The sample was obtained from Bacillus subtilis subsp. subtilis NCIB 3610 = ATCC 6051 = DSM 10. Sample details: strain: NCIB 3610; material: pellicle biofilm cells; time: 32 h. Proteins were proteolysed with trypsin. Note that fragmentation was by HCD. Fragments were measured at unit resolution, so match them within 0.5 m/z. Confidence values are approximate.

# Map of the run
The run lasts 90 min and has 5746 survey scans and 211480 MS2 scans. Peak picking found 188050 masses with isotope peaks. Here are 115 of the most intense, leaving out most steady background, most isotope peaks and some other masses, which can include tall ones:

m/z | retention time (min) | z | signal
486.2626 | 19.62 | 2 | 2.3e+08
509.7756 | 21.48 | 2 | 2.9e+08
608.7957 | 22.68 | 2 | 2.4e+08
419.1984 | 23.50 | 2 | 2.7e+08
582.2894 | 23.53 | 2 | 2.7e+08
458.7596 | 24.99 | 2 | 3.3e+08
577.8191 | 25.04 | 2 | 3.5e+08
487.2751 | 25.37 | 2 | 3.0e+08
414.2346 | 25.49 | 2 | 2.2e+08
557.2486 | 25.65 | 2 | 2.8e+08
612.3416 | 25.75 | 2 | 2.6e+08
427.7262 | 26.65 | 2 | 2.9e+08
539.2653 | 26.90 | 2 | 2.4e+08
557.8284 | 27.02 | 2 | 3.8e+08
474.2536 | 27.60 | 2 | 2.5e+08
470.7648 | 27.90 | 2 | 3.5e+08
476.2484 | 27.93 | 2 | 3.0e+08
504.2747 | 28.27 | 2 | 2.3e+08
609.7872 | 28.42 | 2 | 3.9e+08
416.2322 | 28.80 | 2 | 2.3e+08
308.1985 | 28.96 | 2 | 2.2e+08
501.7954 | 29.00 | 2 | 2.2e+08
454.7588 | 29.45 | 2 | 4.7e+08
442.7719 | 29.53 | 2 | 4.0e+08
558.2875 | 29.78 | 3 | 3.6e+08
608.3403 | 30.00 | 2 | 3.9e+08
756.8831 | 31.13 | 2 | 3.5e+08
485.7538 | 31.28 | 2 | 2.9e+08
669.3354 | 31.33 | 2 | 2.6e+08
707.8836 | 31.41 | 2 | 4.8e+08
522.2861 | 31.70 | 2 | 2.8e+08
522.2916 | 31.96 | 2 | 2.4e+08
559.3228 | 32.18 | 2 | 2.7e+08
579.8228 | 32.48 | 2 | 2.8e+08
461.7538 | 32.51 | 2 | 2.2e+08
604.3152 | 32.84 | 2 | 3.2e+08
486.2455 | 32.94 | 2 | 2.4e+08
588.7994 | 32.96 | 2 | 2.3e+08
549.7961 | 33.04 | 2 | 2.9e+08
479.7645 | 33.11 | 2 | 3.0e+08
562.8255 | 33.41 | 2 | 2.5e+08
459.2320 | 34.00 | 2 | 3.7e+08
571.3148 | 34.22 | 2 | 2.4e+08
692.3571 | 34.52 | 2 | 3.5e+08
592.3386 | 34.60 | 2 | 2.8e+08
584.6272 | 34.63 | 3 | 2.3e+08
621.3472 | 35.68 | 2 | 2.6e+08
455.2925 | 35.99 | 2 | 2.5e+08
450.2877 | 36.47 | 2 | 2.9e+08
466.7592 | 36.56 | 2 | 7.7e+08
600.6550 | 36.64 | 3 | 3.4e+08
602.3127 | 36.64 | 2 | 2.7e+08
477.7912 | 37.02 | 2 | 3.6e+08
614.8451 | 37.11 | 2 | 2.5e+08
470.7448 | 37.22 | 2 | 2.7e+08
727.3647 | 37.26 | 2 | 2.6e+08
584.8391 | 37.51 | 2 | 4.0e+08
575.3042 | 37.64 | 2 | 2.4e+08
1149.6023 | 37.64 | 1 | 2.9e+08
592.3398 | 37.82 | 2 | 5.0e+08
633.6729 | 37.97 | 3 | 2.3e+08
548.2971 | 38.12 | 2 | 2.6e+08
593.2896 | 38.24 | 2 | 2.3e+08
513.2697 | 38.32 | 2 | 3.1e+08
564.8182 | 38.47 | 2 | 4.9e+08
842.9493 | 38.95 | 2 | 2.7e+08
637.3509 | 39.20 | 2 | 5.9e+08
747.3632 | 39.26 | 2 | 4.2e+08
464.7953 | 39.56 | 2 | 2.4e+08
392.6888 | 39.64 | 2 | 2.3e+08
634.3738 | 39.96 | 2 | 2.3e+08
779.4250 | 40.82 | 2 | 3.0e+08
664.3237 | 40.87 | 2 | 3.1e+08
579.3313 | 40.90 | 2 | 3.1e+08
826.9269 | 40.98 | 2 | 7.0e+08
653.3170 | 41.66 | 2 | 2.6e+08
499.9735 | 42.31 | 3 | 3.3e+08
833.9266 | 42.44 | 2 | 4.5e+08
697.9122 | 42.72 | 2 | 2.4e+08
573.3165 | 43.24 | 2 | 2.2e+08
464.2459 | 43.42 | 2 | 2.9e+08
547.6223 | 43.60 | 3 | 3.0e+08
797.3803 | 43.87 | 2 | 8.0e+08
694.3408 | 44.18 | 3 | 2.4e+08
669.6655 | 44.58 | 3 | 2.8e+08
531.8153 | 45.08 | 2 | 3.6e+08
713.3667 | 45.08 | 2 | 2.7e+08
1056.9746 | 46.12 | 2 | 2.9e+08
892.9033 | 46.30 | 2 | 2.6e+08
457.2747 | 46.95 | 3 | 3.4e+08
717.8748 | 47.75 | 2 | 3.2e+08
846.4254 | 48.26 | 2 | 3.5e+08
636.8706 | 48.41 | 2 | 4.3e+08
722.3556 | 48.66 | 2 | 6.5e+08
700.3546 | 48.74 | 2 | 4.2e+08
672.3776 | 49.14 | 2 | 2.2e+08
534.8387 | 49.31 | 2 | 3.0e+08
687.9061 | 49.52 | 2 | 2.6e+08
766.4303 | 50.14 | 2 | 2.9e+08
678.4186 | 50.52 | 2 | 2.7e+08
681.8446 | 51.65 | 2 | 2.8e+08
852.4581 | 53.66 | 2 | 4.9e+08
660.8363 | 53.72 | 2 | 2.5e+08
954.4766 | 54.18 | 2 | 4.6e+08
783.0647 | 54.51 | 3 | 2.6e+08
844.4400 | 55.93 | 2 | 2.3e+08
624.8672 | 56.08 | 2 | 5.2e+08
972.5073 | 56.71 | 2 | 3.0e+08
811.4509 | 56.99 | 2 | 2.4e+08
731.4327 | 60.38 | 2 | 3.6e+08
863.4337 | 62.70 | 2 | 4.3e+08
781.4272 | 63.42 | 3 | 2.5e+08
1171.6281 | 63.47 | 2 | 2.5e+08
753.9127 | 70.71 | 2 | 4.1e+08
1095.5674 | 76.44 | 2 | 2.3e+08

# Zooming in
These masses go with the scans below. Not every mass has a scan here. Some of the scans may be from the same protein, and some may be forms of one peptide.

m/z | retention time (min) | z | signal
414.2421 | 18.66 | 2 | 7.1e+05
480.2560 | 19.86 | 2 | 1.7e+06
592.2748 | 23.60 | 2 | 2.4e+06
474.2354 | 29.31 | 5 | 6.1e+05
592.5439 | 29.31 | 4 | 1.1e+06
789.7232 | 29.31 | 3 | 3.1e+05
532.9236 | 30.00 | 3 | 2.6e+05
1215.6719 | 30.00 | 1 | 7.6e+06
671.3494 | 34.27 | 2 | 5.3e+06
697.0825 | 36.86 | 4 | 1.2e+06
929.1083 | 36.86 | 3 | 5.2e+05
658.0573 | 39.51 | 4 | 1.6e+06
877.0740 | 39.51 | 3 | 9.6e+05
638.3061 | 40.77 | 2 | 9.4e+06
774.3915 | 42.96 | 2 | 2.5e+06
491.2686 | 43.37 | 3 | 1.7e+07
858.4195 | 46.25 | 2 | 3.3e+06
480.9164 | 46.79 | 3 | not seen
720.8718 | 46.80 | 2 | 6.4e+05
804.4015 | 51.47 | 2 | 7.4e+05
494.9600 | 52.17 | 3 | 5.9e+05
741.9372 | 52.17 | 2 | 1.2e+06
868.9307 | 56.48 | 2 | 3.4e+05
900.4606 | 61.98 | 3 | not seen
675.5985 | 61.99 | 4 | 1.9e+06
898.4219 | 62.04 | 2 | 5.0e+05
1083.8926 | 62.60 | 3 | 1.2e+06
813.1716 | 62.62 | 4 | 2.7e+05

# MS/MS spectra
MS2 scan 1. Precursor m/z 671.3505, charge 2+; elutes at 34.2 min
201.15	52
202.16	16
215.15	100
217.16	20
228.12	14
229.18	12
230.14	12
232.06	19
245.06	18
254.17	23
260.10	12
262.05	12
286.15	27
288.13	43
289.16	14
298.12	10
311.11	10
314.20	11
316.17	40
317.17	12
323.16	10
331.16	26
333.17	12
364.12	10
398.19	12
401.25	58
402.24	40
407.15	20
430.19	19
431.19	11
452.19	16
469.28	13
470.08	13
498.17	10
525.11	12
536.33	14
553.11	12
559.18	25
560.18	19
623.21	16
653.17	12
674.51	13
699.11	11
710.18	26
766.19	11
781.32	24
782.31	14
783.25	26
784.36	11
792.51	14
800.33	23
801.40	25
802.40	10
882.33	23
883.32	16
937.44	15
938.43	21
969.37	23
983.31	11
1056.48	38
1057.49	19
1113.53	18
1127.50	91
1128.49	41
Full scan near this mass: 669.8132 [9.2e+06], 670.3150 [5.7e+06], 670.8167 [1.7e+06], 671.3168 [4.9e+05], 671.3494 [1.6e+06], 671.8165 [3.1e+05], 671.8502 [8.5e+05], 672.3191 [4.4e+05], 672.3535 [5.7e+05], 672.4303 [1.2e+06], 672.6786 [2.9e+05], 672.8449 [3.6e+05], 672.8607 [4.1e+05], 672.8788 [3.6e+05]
Matched peaks:
m/z 215.15: b2
m/z 260.10: y2
m/z 286.15: b3
m/z 407.15: y3
m/z 536.33: y4
m/z 623.21: y5
m/z 710.18: y6
m/z 781.32: y7
m/z 782.31: y7 isotope
m/z 882.33: y8
m/z 883.32: y8 isotope
m/z 969.37: y9
m/z 1056.48: y10
m/z 1057.49: y10 isotope
m/z 1127.50: y11
m/z 1128.49: y11 isotope
Peptide matches:
#1 TIASSTASSEFLK (prob. 99%)
Source protein: Biotin biosynthesis cytochrome P450 (bioI, P53554)

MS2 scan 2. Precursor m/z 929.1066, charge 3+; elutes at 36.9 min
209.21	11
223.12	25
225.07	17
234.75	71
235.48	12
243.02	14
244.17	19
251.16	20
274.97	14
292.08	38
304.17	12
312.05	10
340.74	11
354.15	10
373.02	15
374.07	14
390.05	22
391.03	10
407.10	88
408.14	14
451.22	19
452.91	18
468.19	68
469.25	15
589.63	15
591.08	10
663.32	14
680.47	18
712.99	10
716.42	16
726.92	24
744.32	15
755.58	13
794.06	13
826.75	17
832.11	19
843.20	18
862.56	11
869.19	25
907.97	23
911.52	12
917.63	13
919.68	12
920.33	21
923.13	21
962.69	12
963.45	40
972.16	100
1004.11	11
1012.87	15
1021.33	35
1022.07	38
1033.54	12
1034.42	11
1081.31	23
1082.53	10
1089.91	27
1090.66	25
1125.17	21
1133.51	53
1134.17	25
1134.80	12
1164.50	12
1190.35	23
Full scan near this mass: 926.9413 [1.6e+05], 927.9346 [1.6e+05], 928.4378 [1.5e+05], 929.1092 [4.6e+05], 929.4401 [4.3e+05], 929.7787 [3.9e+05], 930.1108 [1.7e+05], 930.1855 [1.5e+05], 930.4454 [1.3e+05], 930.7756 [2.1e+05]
Matched peaks:
m/z 234.75: y3^2
m/z 274.97: b2-17
m/z 292.08: b2
m/z 340.74: y5^2
m/z 390.05: b3-17
m/z 407.10: b3
m/z 408.14: b3 isotope
m/z 451.22: y3-17
m/z 468.19: y3
m/z 469.25: y3 isotope
m/z 663.32: y5-17
m/z 680.47: y5
m/z 744.32: b6
m/z 843.20: b7
m/z 907.97: y14^2
m/z 972.16: y15^2
m/z 1021.33: y16^2
m/z 1033.54: y8-17
m/z 1089.91: y17^2
m/z 1133.51: y18^2
m/z 1190.35: y19^2
Peptide matches:
#1 YQDLSHVQNQMMLFQNQPDHRR (prob. 90%)
Source protein: Biotin biosynthesis cytochrome P450 (bioI, P53554)

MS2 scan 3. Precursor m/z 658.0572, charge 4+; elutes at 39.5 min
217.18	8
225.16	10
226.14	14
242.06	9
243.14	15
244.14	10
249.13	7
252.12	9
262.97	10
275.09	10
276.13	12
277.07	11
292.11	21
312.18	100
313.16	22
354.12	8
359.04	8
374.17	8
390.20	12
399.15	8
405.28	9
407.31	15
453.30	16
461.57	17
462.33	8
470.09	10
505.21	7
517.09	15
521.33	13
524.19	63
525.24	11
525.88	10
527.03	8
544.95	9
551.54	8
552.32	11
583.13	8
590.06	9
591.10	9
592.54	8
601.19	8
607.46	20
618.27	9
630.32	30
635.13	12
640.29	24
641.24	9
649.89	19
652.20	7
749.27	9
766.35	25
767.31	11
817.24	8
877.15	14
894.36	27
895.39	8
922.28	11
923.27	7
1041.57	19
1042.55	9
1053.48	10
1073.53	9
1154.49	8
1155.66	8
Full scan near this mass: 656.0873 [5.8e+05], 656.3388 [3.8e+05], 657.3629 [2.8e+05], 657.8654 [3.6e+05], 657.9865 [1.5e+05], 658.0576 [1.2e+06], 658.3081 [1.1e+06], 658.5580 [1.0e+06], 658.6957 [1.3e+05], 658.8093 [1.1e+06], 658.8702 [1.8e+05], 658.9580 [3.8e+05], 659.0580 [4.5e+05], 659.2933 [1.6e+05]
Against scan 2, the neutral mass is about 156.10 Da lighter. The peaks in common include scan 2's b2 and b3. Moved by the same mass: that scan's y3 to 312.18 (y2 here), y5 to 524.19 (y4 here).
Matched peaks:
m/z 275.09: b2-17
m/z 292.11: b2
m/z 312.18: y2
m/z 390.20: b3-17
m/z 407.31: b3
m/z 521.33: y8^2
m/z 524.19: y4
m/z 525.24: y4 isotope
m/z 607.46: b10^2 or b5
m/z 652.20: y5
m/z 749.27: y6-17
m/z 766.35: y6
m/z 767.31: y6 isotope
m/z 894.36: y7
m/z 895.39: y7 isotope
m/z 1041.57: y8
m/z 1042.55: y8 isotope
m/z 1053.48: b17^2
m/z 1154.49: y9
Peptide matches:
#1 YQDLSHVQNQMMLFQNQPDHR (prob. 99%)
Source protein: Biotin biosynthesis cytochrome P450 (bioI, P53554)

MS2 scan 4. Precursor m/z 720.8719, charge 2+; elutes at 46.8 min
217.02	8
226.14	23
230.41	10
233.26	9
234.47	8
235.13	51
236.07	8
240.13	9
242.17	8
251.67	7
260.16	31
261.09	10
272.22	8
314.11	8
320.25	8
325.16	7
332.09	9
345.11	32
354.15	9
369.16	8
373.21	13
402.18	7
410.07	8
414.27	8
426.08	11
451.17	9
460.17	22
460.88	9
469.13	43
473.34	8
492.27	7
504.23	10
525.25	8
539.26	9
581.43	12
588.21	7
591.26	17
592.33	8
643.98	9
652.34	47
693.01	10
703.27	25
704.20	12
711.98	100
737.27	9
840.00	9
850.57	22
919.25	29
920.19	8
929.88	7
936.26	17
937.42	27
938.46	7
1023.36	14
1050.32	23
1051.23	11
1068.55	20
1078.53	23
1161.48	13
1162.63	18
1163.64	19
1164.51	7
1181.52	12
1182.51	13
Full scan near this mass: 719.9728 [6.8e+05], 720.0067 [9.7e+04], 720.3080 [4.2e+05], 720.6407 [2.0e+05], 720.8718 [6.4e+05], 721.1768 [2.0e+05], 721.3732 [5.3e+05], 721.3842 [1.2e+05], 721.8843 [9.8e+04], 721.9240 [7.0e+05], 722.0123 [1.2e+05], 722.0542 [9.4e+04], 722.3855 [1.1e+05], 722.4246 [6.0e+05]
Matched peaks:
m/z 217.02: b2-18
m/z 235.13: b2
m/z 242.17: y2-18
m/z 260.16: y2
m/z 345.11: b3-18
m/z 369.16: b6^2
m/z 373.21: y3
m/z 469.13: b8^2
m/z 473.34: b4-18
m/z 504.23: y4
m/z 588.21: b5-18
m/z 591.26: y5
m/z 592.33: y5 isotope
m/z 652.34: y11^2
m/z 711.98: precursor-18^2
m/z 737.27: b6
m/z 937.42: b8
m/z 938.46: b8 isotope
m/z 1068.55: b9
m/z 1078.53: y9
m/z 1181.52: b10
Peptide matches:
#1 HPQQDMISMLLK (prob. 99%)
Source protein: Biotin biosynthesis cytochrome P450 (bioI, P53554)

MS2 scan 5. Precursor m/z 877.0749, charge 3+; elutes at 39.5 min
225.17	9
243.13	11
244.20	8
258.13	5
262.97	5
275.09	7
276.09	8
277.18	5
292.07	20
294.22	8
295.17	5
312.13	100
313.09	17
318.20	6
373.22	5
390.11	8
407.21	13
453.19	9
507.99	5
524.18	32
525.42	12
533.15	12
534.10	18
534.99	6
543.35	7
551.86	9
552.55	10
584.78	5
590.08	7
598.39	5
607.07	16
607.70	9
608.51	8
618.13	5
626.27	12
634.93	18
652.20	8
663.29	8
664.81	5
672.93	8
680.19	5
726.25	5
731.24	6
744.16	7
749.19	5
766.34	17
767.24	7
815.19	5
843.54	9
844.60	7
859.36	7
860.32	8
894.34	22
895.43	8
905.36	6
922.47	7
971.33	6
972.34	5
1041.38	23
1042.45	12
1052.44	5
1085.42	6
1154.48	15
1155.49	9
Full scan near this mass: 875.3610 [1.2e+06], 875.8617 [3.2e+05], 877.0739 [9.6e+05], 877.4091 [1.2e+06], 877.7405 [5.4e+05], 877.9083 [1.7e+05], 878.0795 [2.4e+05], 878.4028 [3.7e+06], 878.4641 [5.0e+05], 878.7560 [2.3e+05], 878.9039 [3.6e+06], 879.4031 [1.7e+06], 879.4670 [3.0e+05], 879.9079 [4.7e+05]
The same neutral mass as scan 3, at another charge and at about the same time. The peaks in common include that scan's b3, y2, y4, y5, y6, y7, y8 and y9.
Matched peaks:
m/z 275.09: b2-17
m/z 292.07: b2
m/z 312.13: y2
m/z 390.11: b3-17
m/z 407.21: b3
m/z 524.18: y4
m/z 543.35: b9^2
m/z 607.70: b10^2
m/z 652.20: y5
m/z 672.93: b11^2
m/z 726.25: b6-18
m/z 744.16: b6
m/z 766.34: y6
m/z 767.24: y6 isotope
m/z 859.36: b14-18^2
m/z 894.34: y7
m/z 895.43: y7 isotope
m/z 971.33: b8
m/z 1041.38: y8
m/z 1042.45: y8 isotope
m/z 1085.42: b9
m/z 1154.48: y9
m/z 1155.49: y9 isotope
Peptide matches:
#1 YQDLSHVQNQMMLFQNQPDHR (prob. 99%)
Source protein: Biotin biosynthesis cytochrome P450 (bioI, P53554)

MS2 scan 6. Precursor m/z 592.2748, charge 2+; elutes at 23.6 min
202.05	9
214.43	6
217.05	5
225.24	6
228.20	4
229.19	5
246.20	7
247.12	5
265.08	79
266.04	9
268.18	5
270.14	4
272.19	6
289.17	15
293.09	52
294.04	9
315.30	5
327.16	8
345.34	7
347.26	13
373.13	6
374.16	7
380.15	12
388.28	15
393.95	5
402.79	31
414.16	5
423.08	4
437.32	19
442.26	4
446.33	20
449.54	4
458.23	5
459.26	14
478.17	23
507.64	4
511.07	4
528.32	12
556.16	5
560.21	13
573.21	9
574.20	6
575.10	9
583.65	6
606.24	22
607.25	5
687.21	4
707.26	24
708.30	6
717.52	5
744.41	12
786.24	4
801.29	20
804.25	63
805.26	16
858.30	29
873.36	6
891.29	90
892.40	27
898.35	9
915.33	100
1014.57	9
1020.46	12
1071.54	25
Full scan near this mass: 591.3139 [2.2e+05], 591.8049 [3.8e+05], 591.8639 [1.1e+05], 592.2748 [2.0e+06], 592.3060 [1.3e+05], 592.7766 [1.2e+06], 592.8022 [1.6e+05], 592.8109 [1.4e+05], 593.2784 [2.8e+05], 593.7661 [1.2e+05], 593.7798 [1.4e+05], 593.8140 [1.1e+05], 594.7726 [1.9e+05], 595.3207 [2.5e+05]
Matched peaks:
m/z 246.20: y2
m/z 265.08: a2
m/z 293.09: b2
m/z 347.26: y3
m/z 380.15: b3
m/z 402.79: y7^2
m/z 437.32: y8-18^2
m/z 446.33: y8^2
m/z 459.26: b4-18
m/z 478.17: y4
m/z 560.21: b5-18
m/z 606.24: y5
m/z 607.25: y5 isotope
m/z 707.26: y6
m/z 708.30: y6 isotope
m/z 786.24: y7-18
m/z 804.25: y7
m/z 805.26: y7 isotope
m/z 873.36: y8-18
m/z 891.29: y8
m/z 892.40: y8 isotope
m/z 1020.46: y9
Peptide matches:
#1 YESPTQMTAR (prob. 99%)
Source protein: Biotin biosynthesis cytochrome P450 (bioI, P53554)

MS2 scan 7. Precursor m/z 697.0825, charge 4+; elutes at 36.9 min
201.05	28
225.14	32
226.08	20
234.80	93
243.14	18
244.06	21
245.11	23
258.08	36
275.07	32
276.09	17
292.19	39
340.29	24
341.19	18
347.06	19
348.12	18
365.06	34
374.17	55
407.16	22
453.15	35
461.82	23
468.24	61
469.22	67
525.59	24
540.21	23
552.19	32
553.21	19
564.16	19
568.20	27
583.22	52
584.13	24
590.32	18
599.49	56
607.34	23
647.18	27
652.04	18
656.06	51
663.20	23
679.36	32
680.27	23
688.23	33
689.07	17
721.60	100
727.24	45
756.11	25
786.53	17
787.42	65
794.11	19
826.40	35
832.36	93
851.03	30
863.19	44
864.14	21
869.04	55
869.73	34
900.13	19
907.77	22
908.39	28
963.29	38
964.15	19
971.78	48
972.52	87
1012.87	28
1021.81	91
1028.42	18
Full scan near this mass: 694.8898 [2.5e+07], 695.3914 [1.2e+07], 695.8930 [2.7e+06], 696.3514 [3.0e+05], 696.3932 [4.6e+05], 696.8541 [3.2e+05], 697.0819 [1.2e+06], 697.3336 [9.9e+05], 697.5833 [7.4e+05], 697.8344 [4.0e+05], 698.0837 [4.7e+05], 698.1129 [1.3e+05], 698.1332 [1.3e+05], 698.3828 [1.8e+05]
The same neutral mass as scan 2, at another charge and at about the same time. Recurring here: that scan's b2, b3, y3, y3^2, y14^2 and y16^2.
Matched peaks:
m/z 234.80: y3^2
m/z 292.19: b2
m/z 407.16: b3
m/z 461.82: y7^2
m/z 468.24: y3
m/z 583.22: y4
m/z 584.13: y4 isotope
m/z 599.49: y9^2
m/z 607.34: b5 or b10^2
m/z 656.06: y10^2
m/z 721.60: y11^2
m/z 727.24: y17^3 or b6-17
m/z 832.36: y20^3
m/z 851.03: y13^2
m/z 908.39: y14^2
m/z 1021.81: y16^2
Peptide matches:
#1 YQDLSHVQNQMMLFQNQPDHRR (prob. 99%)
Source protein: Biotin biosynthesis cytochrome P450 (bioI, P53554)

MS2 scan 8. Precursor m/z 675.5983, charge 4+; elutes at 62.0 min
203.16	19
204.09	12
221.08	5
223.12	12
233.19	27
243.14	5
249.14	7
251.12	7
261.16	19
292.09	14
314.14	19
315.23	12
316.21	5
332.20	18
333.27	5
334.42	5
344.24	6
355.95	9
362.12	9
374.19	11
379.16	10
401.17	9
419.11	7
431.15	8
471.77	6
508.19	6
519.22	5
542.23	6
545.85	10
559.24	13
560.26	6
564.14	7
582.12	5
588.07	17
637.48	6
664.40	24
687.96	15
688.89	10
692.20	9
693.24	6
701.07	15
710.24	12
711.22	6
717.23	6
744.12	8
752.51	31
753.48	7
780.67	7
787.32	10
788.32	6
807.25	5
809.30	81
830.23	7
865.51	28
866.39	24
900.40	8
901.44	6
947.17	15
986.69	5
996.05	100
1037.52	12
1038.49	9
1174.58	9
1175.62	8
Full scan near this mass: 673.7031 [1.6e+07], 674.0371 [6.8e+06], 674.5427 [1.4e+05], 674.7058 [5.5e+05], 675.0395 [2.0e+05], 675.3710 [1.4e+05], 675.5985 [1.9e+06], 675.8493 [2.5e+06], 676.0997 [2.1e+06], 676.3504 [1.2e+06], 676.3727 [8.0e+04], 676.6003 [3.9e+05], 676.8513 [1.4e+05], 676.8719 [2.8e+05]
Matched peaks:
m/z 203.16: b2
m/z 204.09: y2
m/z 314.14: y3-18 or b3-18
m/z 332.20: y3
m/z 401.17: b4-18
m/z 419.11: b4
m/z 431.15: y4
m/z 519.22: y9^2
m/z 559.24: y5
m/z 560.26: y5 isotope
m/z 564.14: b5-18
m/z 582.12: b5
m/z 637.48: y11^2
m/z 687.96: y12^2
m/z 692.20: b6-18
m/z 710.24: b6
m/z 711.22: b6 isotope
m/z 752.51: y13^2
m/z 787.32: y7
m/z 788.32: y7 isotope
m/z 807.25: b7
m/z 809.30: y14^2
m/z 865.51: y15^2
m/z 900.40: y8 or b15^2
m/z 947.17: y16^2
m/z 1037.52: y9
m/z 1038.49: y9 isotope
m/z 1174.58: y10
Peptide matches:
#1 TTESYQPYIIETVHHLLDQVQGK (prob. 99%)
Source protein: Biotin biosynthesis cytochrome P450 (bioI, P53554)

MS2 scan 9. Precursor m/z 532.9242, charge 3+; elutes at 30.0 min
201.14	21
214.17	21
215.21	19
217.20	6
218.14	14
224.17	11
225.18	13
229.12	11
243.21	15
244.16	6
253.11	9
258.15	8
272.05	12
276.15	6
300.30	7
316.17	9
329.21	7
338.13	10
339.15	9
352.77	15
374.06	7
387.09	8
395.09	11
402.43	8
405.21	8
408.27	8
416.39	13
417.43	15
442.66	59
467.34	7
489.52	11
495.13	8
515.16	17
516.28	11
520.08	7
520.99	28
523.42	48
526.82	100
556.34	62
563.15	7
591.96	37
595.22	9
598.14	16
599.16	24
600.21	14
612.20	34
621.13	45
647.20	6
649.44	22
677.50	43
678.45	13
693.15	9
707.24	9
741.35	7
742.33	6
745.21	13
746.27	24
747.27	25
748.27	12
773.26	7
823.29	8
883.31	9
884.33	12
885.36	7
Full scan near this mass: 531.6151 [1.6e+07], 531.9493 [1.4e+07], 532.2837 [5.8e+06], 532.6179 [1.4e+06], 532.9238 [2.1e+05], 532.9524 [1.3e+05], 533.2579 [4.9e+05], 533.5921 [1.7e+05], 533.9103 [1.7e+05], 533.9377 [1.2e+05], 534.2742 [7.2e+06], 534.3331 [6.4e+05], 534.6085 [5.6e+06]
Matched peaks:
m/z 201.14: y3^2
m/z 300.30: b2
m/z 352.77: y5^2
m/z 387.09: a3
m/z 395.09: y9^3
m/z 417.43: y6^2
m/z 520.99: b8^2
m/z 523.42: y8^2
m/z 526.82: precursor-18^3
m/z 591.96: y9^2
m/z 599.16: b9^2
m/z 647.20: b10^2
m/z 649.44: y10^2 or b5
Peptide matches:
#1 LWDHPDEFRPER (prob. 99%)
Source protein: Fatty-acid peroxygenase (cypC, O31440)

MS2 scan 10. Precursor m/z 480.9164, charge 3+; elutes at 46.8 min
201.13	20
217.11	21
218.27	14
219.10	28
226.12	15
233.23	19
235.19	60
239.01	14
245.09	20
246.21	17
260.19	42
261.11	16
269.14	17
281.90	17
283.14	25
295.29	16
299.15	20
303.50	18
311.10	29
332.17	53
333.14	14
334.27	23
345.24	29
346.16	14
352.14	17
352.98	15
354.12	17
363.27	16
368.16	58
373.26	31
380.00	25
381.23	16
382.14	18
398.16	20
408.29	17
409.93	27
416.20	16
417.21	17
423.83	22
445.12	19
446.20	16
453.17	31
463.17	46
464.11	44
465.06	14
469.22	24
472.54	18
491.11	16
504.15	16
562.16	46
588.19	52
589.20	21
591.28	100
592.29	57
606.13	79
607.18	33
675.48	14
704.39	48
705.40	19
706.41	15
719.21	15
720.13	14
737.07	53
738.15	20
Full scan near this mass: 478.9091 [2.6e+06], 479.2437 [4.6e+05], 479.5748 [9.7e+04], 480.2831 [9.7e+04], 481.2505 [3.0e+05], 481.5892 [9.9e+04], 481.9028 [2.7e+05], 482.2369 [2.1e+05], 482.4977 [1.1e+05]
The same neutral mass as scan 4, at another charge and at about the same time. The peaks in common include that scan's b2, b8^2, y2, y3 and y5.
Matched peaks:
m/z 217.11: b2-18
m/z 235.19: b2
m/z 260.19: y2
m/z 373.26: y3
m/z 469.22: b8^2
m/z 491.11: b4
m/z 588.19: b5-18
m/z 591.28: y5
m/z 606.13: b5
m/z 607.18: b5 isotope
m/z 704.39: y6
m/z 705.40: y6 isotope
Peptide matches:
#1 HPQQDMISMLLK (prob. 99%)
Source protein: Biotin biosynthesis cytochrome P450 (bioI, P53554)

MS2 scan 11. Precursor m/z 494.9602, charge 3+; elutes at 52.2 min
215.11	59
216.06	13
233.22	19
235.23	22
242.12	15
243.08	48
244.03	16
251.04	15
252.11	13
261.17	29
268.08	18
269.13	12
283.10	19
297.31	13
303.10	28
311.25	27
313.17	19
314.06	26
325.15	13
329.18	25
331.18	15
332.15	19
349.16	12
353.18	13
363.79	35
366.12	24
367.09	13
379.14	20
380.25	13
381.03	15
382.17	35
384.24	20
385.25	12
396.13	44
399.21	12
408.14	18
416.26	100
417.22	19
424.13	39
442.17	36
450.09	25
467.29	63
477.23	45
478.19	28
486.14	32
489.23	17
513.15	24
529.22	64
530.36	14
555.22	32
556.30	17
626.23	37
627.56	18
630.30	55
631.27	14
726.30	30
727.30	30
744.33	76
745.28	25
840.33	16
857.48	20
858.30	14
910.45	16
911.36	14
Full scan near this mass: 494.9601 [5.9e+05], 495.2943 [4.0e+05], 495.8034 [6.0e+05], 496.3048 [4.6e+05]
Matched peaks:
m/z 215.11: a2
m/z 243.08: b2
m/z 303.10: y2
m/z 314.06: b3
m/z 416.26: y3
m/z 417.22: y3 isotope
m/z 424.13: b4-18
m/z 442.17: b4
m/z 529.22: y4
m/z 530.36: y4 isotope
m/z 555.22: b5
m/z 626.23: b6
m/z 630.30: y5
m/z 631.27: y5 isotope
m/z 744.33: y6
m/z 745.28: y6 isotope
m/z 857.48: y7
m/z 858.30: y7 isotope
Peptide matches:
#1 LEAQIAINTLLQR (prob. 99%)
Source protein: Biotin biosynthesis cytochrome P450 (bioI, P53554)

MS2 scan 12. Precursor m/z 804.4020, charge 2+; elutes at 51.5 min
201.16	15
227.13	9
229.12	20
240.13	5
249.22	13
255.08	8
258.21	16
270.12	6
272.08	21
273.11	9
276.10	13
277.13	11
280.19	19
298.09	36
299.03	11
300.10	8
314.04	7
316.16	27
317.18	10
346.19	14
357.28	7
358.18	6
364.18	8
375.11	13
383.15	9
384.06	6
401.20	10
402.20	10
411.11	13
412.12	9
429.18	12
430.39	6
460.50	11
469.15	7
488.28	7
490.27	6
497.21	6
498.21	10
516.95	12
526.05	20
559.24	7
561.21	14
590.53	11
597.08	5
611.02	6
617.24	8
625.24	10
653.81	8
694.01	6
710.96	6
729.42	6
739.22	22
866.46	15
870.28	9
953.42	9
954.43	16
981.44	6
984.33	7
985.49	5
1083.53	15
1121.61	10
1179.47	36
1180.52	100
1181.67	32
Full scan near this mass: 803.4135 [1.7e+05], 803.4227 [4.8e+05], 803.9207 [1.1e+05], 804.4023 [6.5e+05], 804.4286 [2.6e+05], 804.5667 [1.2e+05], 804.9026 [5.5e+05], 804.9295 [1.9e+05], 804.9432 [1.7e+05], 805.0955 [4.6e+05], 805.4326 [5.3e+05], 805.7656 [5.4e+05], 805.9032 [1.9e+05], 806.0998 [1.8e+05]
Matched peaks:
m/z 201.16: a2
m/z 229.12: b2
m/z 270.12: y2-18
m/z 298.09: b3-18
m/z 316.16: b3
m/z 401.20: a4
m/z 411.11: b4-18
m/z 429.18: b4
m/z 498.21: a5
m/z 590.53: y11^2
m/z 866.46: y8
m/z 953.42: y9
m/z 1179.47: y11
Peptide matches:
#1 MPSLPESGFVMSGIR (prob. 99%)
Source protein: Fatty-acid peroxygenase (cypC, O31440)

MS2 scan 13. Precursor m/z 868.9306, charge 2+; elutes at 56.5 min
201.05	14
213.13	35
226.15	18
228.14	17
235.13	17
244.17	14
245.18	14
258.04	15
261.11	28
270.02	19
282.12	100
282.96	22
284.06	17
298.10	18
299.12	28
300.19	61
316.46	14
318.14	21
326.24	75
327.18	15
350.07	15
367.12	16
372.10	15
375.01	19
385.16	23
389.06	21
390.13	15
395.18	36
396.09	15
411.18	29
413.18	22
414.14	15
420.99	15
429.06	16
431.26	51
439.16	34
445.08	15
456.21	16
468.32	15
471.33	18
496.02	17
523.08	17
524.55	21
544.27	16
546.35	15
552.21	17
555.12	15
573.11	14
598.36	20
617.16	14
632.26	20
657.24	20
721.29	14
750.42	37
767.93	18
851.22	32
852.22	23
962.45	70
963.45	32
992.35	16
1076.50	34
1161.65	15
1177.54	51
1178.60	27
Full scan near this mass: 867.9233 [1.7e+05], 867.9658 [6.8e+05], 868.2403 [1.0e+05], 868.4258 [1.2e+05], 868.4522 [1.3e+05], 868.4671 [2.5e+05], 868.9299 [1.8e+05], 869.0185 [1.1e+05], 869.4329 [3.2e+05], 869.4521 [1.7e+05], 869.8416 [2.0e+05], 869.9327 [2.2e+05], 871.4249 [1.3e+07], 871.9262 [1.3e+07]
Matched peaks:
m/z 213.13: b2
m/z 282.12: b3-18
m/z 300.19: b3
m/z 385.16: a4
m/z 395.18: b4-18
m/z 413.18: b4
m/z 750.42: y6
m/z 962.45: y8
m/z 963.45: y8 isotope
m/z 1076.50: y9
m/z 1177.54: y10
m/z 1178.60: y10 isotope
Peptide matches:
#1 DPSIFTNPDVFDITR (prob. 99%)
Source protein: Biotin biosynthesis cytochrome P450 (bioI, P53554)

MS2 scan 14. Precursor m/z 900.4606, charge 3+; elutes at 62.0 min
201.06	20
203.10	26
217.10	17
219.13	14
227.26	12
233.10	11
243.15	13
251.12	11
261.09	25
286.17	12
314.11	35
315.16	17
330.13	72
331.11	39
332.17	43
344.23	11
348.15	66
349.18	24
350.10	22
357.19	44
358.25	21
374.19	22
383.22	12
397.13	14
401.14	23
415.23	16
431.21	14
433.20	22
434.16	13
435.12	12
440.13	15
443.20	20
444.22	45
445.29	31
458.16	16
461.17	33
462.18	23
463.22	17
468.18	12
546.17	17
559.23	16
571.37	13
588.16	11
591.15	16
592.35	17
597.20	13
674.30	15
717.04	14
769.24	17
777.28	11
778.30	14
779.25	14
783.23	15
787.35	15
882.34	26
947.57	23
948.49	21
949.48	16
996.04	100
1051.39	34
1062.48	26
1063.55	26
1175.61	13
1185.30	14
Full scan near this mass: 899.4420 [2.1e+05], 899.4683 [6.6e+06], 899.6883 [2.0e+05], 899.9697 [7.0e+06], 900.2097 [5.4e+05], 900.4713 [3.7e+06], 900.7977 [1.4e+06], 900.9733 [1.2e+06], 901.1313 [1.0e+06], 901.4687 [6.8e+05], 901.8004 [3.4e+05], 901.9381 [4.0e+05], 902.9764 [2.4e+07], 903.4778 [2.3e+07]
The same neutral mass as scan 8, in a different charge state and at about the same time. Shared peaks include scan 8's b2, y4, y5 and y7.
Matched peaks:
m/z 203.10: b2
m/z 314.11: y3-18 or b3-18
m/z 332.17: y3 or b3
m/z 401.14: b4-18
m/z 431.21: y4
m/z 559.23: y5
m/z 674.30: y6
m/z 787.35: y7
m/z 996.04: y17^2
m/z 1175.61: b20-18^2 or y20-18^2
Peptide matches:
#1 TTESYQPYIIETVHHLLDQVQGK (prob. 90%)
Source protein: Biotin biosynthesis cytochrome P450 (bioI, P53554)

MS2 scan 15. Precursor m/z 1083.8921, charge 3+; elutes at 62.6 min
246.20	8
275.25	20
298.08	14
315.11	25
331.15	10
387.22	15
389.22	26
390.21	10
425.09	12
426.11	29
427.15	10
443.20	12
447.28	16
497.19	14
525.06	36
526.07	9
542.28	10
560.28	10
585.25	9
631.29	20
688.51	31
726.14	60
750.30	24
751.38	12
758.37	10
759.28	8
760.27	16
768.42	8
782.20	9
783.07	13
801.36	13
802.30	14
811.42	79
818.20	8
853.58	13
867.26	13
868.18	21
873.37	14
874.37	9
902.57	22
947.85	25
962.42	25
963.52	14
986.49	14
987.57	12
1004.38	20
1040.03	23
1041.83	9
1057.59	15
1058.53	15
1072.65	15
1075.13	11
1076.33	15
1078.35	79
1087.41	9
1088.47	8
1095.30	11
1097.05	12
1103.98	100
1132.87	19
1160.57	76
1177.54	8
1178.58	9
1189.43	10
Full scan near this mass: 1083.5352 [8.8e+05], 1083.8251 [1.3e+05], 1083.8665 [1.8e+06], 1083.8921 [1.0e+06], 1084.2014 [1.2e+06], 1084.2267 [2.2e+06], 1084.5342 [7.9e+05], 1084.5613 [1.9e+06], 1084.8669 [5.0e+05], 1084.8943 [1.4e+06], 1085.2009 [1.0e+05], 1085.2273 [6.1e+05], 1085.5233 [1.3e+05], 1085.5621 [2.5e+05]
Compared with scan 13, the neutral mass is about 1512.81 Da heavier. Shared peaks include that scan's y6, y8, y9 and y10.
Matched peaks:
m/z 298.08: b3-17
m/z 315.11: b3
m/z 389.22: y3
m/z 390.21: y3 isotope
m/z 425.09: b4-18
m/z 426.11: b4-17
m/z 427.15: b4-17 isotope
m/z 443.20: b4
m/z 542.28: b5
m/z 750.30: y6
m/z 751.38: y6 isotope
m/z 801.36: b7-17
m/z 811.42: y14^2
m/z 818.20: b7
m/z 962.42: y8
m/z 1075.13: y19^2
m/z 1076.33: y9
m/z 1087.41: b20^2
m/z 1103.98: y20^2
m/z 1160.57: y21^2
m/z 1177.54: y10
Peptide matches:
#1 QGEQVYLLLGAANRDPSIFTNPDVFDITR (prob. 99%)
Source protein: Biotin biosynthesis cytochrome P450 (bioI, P53554)

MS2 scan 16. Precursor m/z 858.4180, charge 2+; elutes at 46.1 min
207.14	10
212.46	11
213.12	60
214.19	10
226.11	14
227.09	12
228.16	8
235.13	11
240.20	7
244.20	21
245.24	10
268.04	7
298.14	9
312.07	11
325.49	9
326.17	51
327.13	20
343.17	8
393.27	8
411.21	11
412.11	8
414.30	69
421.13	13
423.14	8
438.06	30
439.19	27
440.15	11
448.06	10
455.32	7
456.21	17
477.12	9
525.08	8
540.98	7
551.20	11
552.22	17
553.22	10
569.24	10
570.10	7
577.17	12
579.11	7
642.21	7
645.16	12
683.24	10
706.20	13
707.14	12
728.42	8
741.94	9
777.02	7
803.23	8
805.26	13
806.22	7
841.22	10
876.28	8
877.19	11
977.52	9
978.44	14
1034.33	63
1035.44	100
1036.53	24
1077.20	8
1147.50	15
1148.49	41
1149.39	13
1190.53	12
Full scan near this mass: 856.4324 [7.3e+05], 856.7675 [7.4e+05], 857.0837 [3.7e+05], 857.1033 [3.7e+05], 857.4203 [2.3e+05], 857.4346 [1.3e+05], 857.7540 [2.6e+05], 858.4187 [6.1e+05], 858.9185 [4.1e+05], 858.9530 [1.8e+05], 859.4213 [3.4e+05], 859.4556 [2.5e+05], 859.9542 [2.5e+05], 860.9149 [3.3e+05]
Matched peaks:
m/z 438.06: b4-18
m/z 448.06: y3
m/z 456.21: b4
m/z 551.20: b5-18
m/z 552.22: b5-17
m/z 569.24: b5
m/z 577.17: y4
m/z 706.20: y5
m/z 805.26: y6
m/z 806.22: y6 isotope
m/z 876.28: y7
m/z 977.52: y8
m/z 1034.33: y9
m/z 1147.50: y10
Peptide matches:
#1 ENPDLIGTAVEEC[+57.0215]LR (prob. 99%)
Source protein: Biotin biosynthesis cytochrome P450 (bioI, P53554)

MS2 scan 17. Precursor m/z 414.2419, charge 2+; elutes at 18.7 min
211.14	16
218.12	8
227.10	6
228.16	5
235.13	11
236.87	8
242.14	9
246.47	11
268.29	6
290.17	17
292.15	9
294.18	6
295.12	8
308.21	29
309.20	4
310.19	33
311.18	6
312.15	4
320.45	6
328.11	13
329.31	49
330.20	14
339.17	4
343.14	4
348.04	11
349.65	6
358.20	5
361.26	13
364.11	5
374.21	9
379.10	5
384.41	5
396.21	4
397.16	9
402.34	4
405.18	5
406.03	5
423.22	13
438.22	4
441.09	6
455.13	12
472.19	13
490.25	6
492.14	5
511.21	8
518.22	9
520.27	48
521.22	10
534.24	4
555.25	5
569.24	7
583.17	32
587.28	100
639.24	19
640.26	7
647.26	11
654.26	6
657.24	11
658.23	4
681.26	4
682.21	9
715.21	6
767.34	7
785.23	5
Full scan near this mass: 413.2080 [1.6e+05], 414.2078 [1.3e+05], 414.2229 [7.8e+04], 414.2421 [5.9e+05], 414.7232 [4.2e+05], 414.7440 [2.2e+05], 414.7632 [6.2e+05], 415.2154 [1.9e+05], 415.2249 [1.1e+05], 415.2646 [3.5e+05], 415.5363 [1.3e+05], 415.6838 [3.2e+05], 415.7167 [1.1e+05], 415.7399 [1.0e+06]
Matched peaks:
m/z 290.17: b3-18
m/z 292.15: y2-18
m/z 308.21: b3
m/z 310.19: y2
m/z 329.31: y5^2
m/z 423.22: y3
m/z 518.22: b5
m/z 520.27: y4
m/z 521.22: y4 isotope
m/z 657.24: y5
m/z 658.23: y5 isotope
m/z 681.26: b6
Peptide matches:
#1 AVHPIYK (prob. 99%)
Source protein: Biotin biosynthesis cytochrome P450 (bioI, P53554)

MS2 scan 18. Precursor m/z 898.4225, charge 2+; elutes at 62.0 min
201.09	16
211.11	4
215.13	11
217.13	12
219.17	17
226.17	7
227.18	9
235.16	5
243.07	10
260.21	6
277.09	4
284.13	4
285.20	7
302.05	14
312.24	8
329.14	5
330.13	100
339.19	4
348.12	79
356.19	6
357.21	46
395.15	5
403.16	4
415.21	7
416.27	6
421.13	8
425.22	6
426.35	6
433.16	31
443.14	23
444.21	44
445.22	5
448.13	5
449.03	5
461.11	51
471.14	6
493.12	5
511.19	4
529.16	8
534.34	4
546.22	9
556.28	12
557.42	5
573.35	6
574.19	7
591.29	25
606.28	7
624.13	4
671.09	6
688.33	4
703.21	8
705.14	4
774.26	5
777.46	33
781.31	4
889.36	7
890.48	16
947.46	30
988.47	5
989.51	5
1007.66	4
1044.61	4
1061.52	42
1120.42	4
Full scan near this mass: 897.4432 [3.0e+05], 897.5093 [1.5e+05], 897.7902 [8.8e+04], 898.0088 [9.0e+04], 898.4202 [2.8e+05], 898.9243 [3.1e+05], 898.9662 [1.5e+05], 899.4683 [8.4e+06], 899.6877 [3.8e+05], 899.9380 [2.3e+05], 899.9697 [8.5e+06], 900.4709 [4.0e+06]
Matched peaks:
m/z 284.13: b3-18
m/z 302.05: b3
m/z 329.14: y3
m/z 421.13: a4
m/z 449.03: b4
m/z 534.34: a5
m/z 556.28: y6
m/z 557.42: y6 isotope
m/z 703.21: y7
m/z 774.26: y8
m/z 988.47: y10
Peptide matches:
#1 ADDFIDMVDAFGAVGPR (prob. 90%)
Source protein: Fatty-acid peroxygenase (cypC, O31440)

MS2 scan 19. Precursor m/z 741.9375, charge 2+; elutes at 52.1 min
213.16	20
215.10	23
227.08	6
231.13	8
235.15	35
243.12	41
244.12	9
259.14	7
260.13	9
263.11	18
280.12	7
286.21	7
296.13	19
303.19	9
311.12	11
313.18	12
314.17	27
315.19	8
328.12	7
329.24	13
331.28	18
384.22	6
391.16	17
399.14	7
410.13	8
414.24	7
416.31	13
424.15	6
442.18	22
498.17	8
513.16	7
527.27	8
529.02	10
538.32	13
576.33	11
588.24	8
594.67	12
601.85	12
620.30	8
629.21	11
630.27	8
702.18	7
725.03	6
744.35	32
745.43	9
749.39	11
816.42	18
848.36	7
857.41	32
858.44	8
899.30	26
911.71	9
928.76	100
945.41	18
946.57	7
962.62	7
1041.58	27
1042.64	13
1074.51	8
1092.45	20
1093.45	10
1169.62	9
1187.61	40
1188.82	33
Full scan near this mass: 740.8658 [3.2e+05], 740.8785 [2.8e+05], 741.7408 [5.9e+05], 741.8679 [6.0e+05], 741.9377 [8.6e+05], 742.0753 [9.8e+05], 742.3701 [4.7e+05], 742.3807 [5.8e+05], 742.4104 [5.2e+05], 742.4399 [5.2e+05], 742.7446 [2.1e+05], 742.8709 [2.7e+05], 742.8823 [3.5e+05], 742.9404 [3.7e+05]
Same neutral mass as scan 11, at another charge and at about the same time. Recurring here: that scan's b2, b3, b4, y2, y3, y6 and y7.
Matched peaks:
m/z 215.10: a2
m/z 243.12: b2
m/z 296.13: b3-18
m/z 303.19: y2
m/z 314.17: b3
m/z 399.14: y3-17
m/z 414.24: a4
m/z 416.31: y3
m/z 424.15: b4-18
m/z 442.18: b4
m/z 527.27: a5
m/z 538.32: b5-17
m/z 744.35: y6
m/z 745.43: y6 isotope
m/z 857.41: y7
m/z 858.44: y7 isotope
m/z 928.76: y8
m/z 1041.58: y9
m/z 1042.64: y9 isotope
m/z 1169.62: y10
Peptide matches:
#1 LEAQIAINTLLQR (prob. 99%)
Source protein: Biotin biosynthesis cytochrome P450 (bioI, P53554)

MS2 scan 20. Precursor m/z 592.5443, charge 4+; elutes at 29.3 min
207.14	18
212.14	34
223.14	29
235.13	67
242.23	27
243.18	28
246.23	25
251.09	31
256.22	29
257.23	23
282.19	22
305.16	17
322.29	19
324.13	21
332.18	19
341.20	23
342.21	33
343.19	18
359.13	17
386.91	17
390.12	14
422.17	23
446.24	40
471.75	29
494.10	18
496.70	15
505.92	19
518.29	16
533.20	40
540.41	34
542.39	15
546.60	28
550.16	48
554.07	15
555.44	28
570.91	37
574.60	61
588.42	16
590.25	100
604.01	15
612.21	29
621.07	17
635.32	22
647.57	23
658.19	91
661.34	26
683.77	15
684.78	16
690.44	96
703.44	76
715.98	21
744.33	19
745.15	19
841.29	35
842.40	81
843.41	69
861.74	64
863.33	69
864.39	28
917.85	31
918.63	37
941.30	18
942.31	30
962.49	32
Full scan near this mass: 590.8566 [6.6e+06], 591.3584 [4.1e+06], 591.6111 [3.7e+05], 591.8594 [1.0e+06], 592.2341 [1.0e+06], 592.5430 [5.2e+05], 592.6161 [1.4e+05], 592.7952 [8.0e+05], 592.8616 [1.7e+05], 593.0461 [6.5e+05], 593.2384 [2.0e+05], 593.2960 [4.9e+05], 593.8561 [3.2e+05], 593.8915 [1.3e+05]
Matched peaks:
m/z 246.23: y2
m/z 341.20: y3-18
m/z 359.13: y3
m/z 446.24: y4
m/z 533.20: b5 or y5
m/z 574.60: y16^3
m/z 590.25: y6
m/z 647.57: y12^2
m/z 658.19: y18^3
m/z 690.44: y19^3
m/z 703.44: y7 or b13^2
m/z 715.98: y13^2
m/z 861.74: y16^2
m/z 863.33: y8
m/z 864.39: y8 isotope
m/z 917.85: b17^2 or y17^2
m/z 962.49: y9
Peptide matches:
#1 SPNPHLSFGHGHHVC[+57.0215]LGSSLAR (prob. 99%)
Source protein: Biotin biosynthesis cytochrome P450 (bioI, P53554)

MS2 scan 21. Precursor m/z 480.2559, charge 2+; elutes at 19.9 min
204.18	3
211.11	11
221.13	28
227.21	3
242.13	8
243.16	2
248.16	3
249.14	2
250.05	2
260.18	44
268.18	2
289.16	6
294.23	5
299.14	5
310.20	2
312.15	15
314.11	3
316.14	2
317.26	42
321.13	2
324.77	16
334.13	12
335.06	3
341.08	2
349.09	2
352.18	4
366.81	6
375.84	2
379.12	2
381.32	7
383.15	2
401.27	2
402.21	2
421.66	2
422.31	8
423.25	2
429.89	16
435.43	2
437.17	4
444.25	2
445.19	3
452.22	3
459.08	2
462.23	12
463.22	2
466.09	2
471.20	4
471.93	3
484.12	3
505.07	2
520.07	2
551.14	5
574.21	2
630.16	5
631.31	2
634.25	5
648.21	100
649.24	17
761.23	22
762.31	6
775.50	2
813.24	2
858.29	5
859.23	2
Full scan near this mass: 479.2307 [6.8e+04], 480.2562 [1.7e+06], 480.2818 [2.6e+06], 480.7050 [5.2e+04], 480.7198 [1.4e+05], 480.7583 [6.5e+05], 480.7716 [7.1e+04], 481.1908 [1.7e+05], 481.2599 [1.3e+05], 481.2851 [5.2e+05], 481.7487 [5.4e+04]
Matched peaks:
m/z 248.16: y2
m/z 294.23: b3-18
m/z 312.15: b3
m/z 324.77: y6^2
m/z 422.31: y4
m/z 423.25: y4 isotope
m/z 429.89: y8^2
m/z 551.14: y5
m/z 630.16: y6-18
m/z 648.21: y6
m/z 649.24: y6 isotope
m/z 761.23: y7
m/z 762.31: y7 isotope
m/z 813.24: b8
m/z 858.29: y8
m/z 859.23: y8 isotope
Peptide matches:
#1 TPLPESSTK (prob. 99%)
Source protein: Biotin biosynthesis cytochrome P450 (bioI, P53554)

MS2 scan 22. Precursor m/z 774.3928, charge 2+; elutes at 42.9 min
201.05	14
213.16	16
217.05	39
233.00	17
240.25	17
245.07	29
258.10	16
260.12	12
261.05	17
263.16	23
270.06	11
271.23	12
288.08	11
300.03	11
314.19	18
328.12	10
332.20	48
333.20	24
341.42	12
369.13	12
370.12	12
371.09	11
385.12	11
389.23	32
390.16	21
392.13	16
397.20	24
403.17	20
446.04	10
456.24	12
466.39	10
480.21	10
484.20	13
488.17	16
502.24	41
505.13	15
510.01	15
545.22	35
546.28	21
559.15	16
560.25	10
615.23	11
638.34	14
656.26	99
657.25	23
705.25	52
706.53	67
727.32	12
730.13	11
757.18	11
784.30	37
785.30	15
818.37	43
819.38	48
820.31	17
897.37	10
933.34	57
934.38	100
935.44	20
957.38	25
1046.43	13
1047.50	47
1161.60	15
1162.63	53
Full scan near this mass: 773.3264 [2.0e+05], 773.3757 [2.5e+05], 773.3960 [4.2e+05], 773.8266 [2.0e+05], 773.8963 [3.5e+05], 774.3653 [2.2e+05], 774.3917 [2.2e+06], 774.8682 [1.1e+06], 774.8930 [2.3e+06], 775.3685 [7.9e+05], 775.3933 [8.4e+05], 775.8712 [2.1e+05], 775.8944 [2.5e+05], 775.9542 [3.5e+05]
Matched peaks:
m/z 258.10: b3
m/z 270.06: y2-18
m/z 288.08: y2
m/z 369.13: b4-18
m/z 389.23: y3
m/z 484.20: b5-18
m/z 488.17: y4
m/z 502.24: b5
m/z 545.22: y5
m/z 615.23: b6
m/z 705.25: y6
m/z 730.13: b7
m/z 818.37: y7
m/z 933.34: y8
m/z 1046.43: y9
m/z 1161.60: y10
Peptide matches:
#1 VASEDIDIC[+57.0215]GVTIR (prob. 99%)
Source protein: Biotin biosynthesis cytochrome P450 (bioI, P53554)

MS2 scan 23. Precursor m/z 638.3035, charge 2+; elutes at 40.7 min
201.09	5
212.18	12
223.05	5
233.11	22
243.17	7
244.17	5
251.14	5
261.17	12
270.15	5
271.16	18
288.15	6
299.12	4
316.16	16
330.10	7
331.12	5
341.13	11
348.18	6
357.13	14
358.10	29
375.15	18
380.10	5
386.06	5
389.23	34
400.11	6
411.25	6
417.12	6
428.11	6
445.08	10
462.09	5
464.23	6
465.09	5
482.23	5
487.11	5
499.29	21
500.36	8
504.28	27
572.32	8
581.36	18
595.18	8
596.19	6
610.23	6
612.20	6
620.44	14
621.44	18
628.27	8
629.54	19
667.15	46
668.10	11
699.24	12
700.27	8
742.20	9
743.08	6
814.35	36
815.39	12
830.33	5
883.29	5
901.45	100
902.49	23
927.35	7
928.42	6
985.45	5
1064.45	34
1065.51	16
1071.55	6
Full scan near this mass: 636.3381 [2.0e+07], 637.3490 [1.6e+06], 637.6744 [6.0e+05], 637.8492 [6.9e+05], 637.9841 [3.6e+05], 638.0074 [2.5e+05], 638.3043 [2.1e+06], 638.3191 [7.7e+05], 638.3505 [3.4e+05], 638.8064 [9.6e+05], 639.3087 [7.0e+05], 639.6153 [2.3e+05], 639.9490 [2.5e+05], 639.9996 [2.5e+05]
Matched peaks:
m/z 212.18: b2
m/z 270.15: y2-18
m/z 271.16: y2-17
m/z 288.15: y2
m/z 357.13: b3-18
m/z 358.10: b3-17
m/z 375.15: b3
m/z 389.23: y3
m/z 445.08: b4-17
m/z 462.09: b4
m/z 504.28: y4
m/z 572.32: y9-18^2
m/z 581.36: y9^2
m/z 629.54: precursor-18^2
m/z 667.15: y5
m/z 668.10: y5 isotope
m/z 814.35: y6
m/z 815.39: y6 isotope
m/z 901.45: y7
m/z 902.49: y7 isotope
m/z 1064.45: y8
m/z 1065.51: y8 isotope
Peptide matches:
#1 NPYSFYDTLR (prob. 99%)
Source protein: Biotin biosynthesis cytochrome P450 (bioI, P53554)

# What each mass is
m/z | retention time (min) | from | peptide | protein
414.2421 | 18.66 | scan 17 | AVHPIYK | bioI
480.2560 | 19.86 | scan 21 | TPLPESSTK | bioI
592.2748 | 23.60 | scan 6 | YESPTQMTAR | bioI
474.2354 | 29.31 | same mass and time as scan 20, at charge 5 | SPNPHLSFGHGHHVC[+57.0215]LGSSLAR | bioI
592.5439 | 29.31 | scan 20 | SPNPHLSFGHGHHVC[+57.0215]LGSSLAR | bioI
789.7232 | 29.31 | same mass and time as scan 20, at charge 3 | SPNPHLSFGHGHHVC[+57.0215]LGSSLAR | bioI
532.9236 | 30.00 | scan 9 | LWDHPDEFRPER | cypC
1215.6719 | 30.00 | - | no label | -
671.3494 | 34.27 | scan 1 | TIASSTASSEFLK | bioI
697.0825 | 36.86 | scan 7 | YQDLSHVQNQMMLFQNQPDHRR | bioI
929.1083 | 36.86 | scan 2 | YQDLSHVQNQMMLFQNQPDHRR | bioI
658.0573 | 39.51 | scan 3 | YQDLSHVQNQMMLFQNQPDHR | bioI
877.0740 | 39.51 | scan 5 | YQDLSHVQNQMMLFQNQPDHR | bioI
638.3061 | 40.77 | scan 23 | NPYSFYDTLR | bioI
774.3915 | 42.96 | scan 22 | VASEDIDIC[+57.0215]GVTIR | bioI
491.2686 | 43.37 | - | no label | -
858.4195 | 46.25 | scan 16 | ENPDLIGTAVEEC[+57.0215]LR | bioI
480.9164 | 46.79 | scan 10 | HPQQDMISMLLK | bioI
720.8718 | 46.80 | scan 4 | HPQQDMISMLLK | bioI
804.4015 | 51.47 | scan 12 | MPSLPESGFVMSGIR | cypC
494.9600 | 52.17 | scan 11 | LEAQIAINTLLQR | bioI
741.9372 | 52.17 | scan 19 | LEAQIAINTLLQR | bioI
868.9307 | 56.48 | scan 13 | DPSIFTNPDVFDITR | bioI
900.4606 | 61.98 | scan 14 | TTESYQPYIIETVHHLLDQVQGK | bioI
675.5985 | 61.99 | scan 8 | TTESYQPYIIETVHHLLDQVQGK | bioI
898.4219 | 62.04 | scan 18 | ADDFIDMVDAFGAVGPR | cypC
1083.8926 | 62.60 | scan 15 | QGEQVYLLLGAANRDPSIFTNPDVFDITR | bioI
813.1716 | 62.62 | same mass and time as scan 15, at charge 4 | QGEQVYLLLGAANRDPSIFTNPDVFDITR | bioI

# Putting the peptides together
- Scans 1, 2, 3, 4, 5, 6, 7, 8, 10, 11, 13, 14, 15, 16, 17, 19, 20, 21, 22 and 23: 15 peptides of Biotin biosynthesis cytochrome P450 (bioI, P53554). These scans cover residues 2-31, 61-91, 104-126, 202-213 and 263-365 of its 395 residues.
- Scans 9, 12 and 18: 3 peptides of Fatty-acid peroxygenase (cypC, O31440). These scans cover residues 163-179, 327-338 and 400-414 of its 417 residues.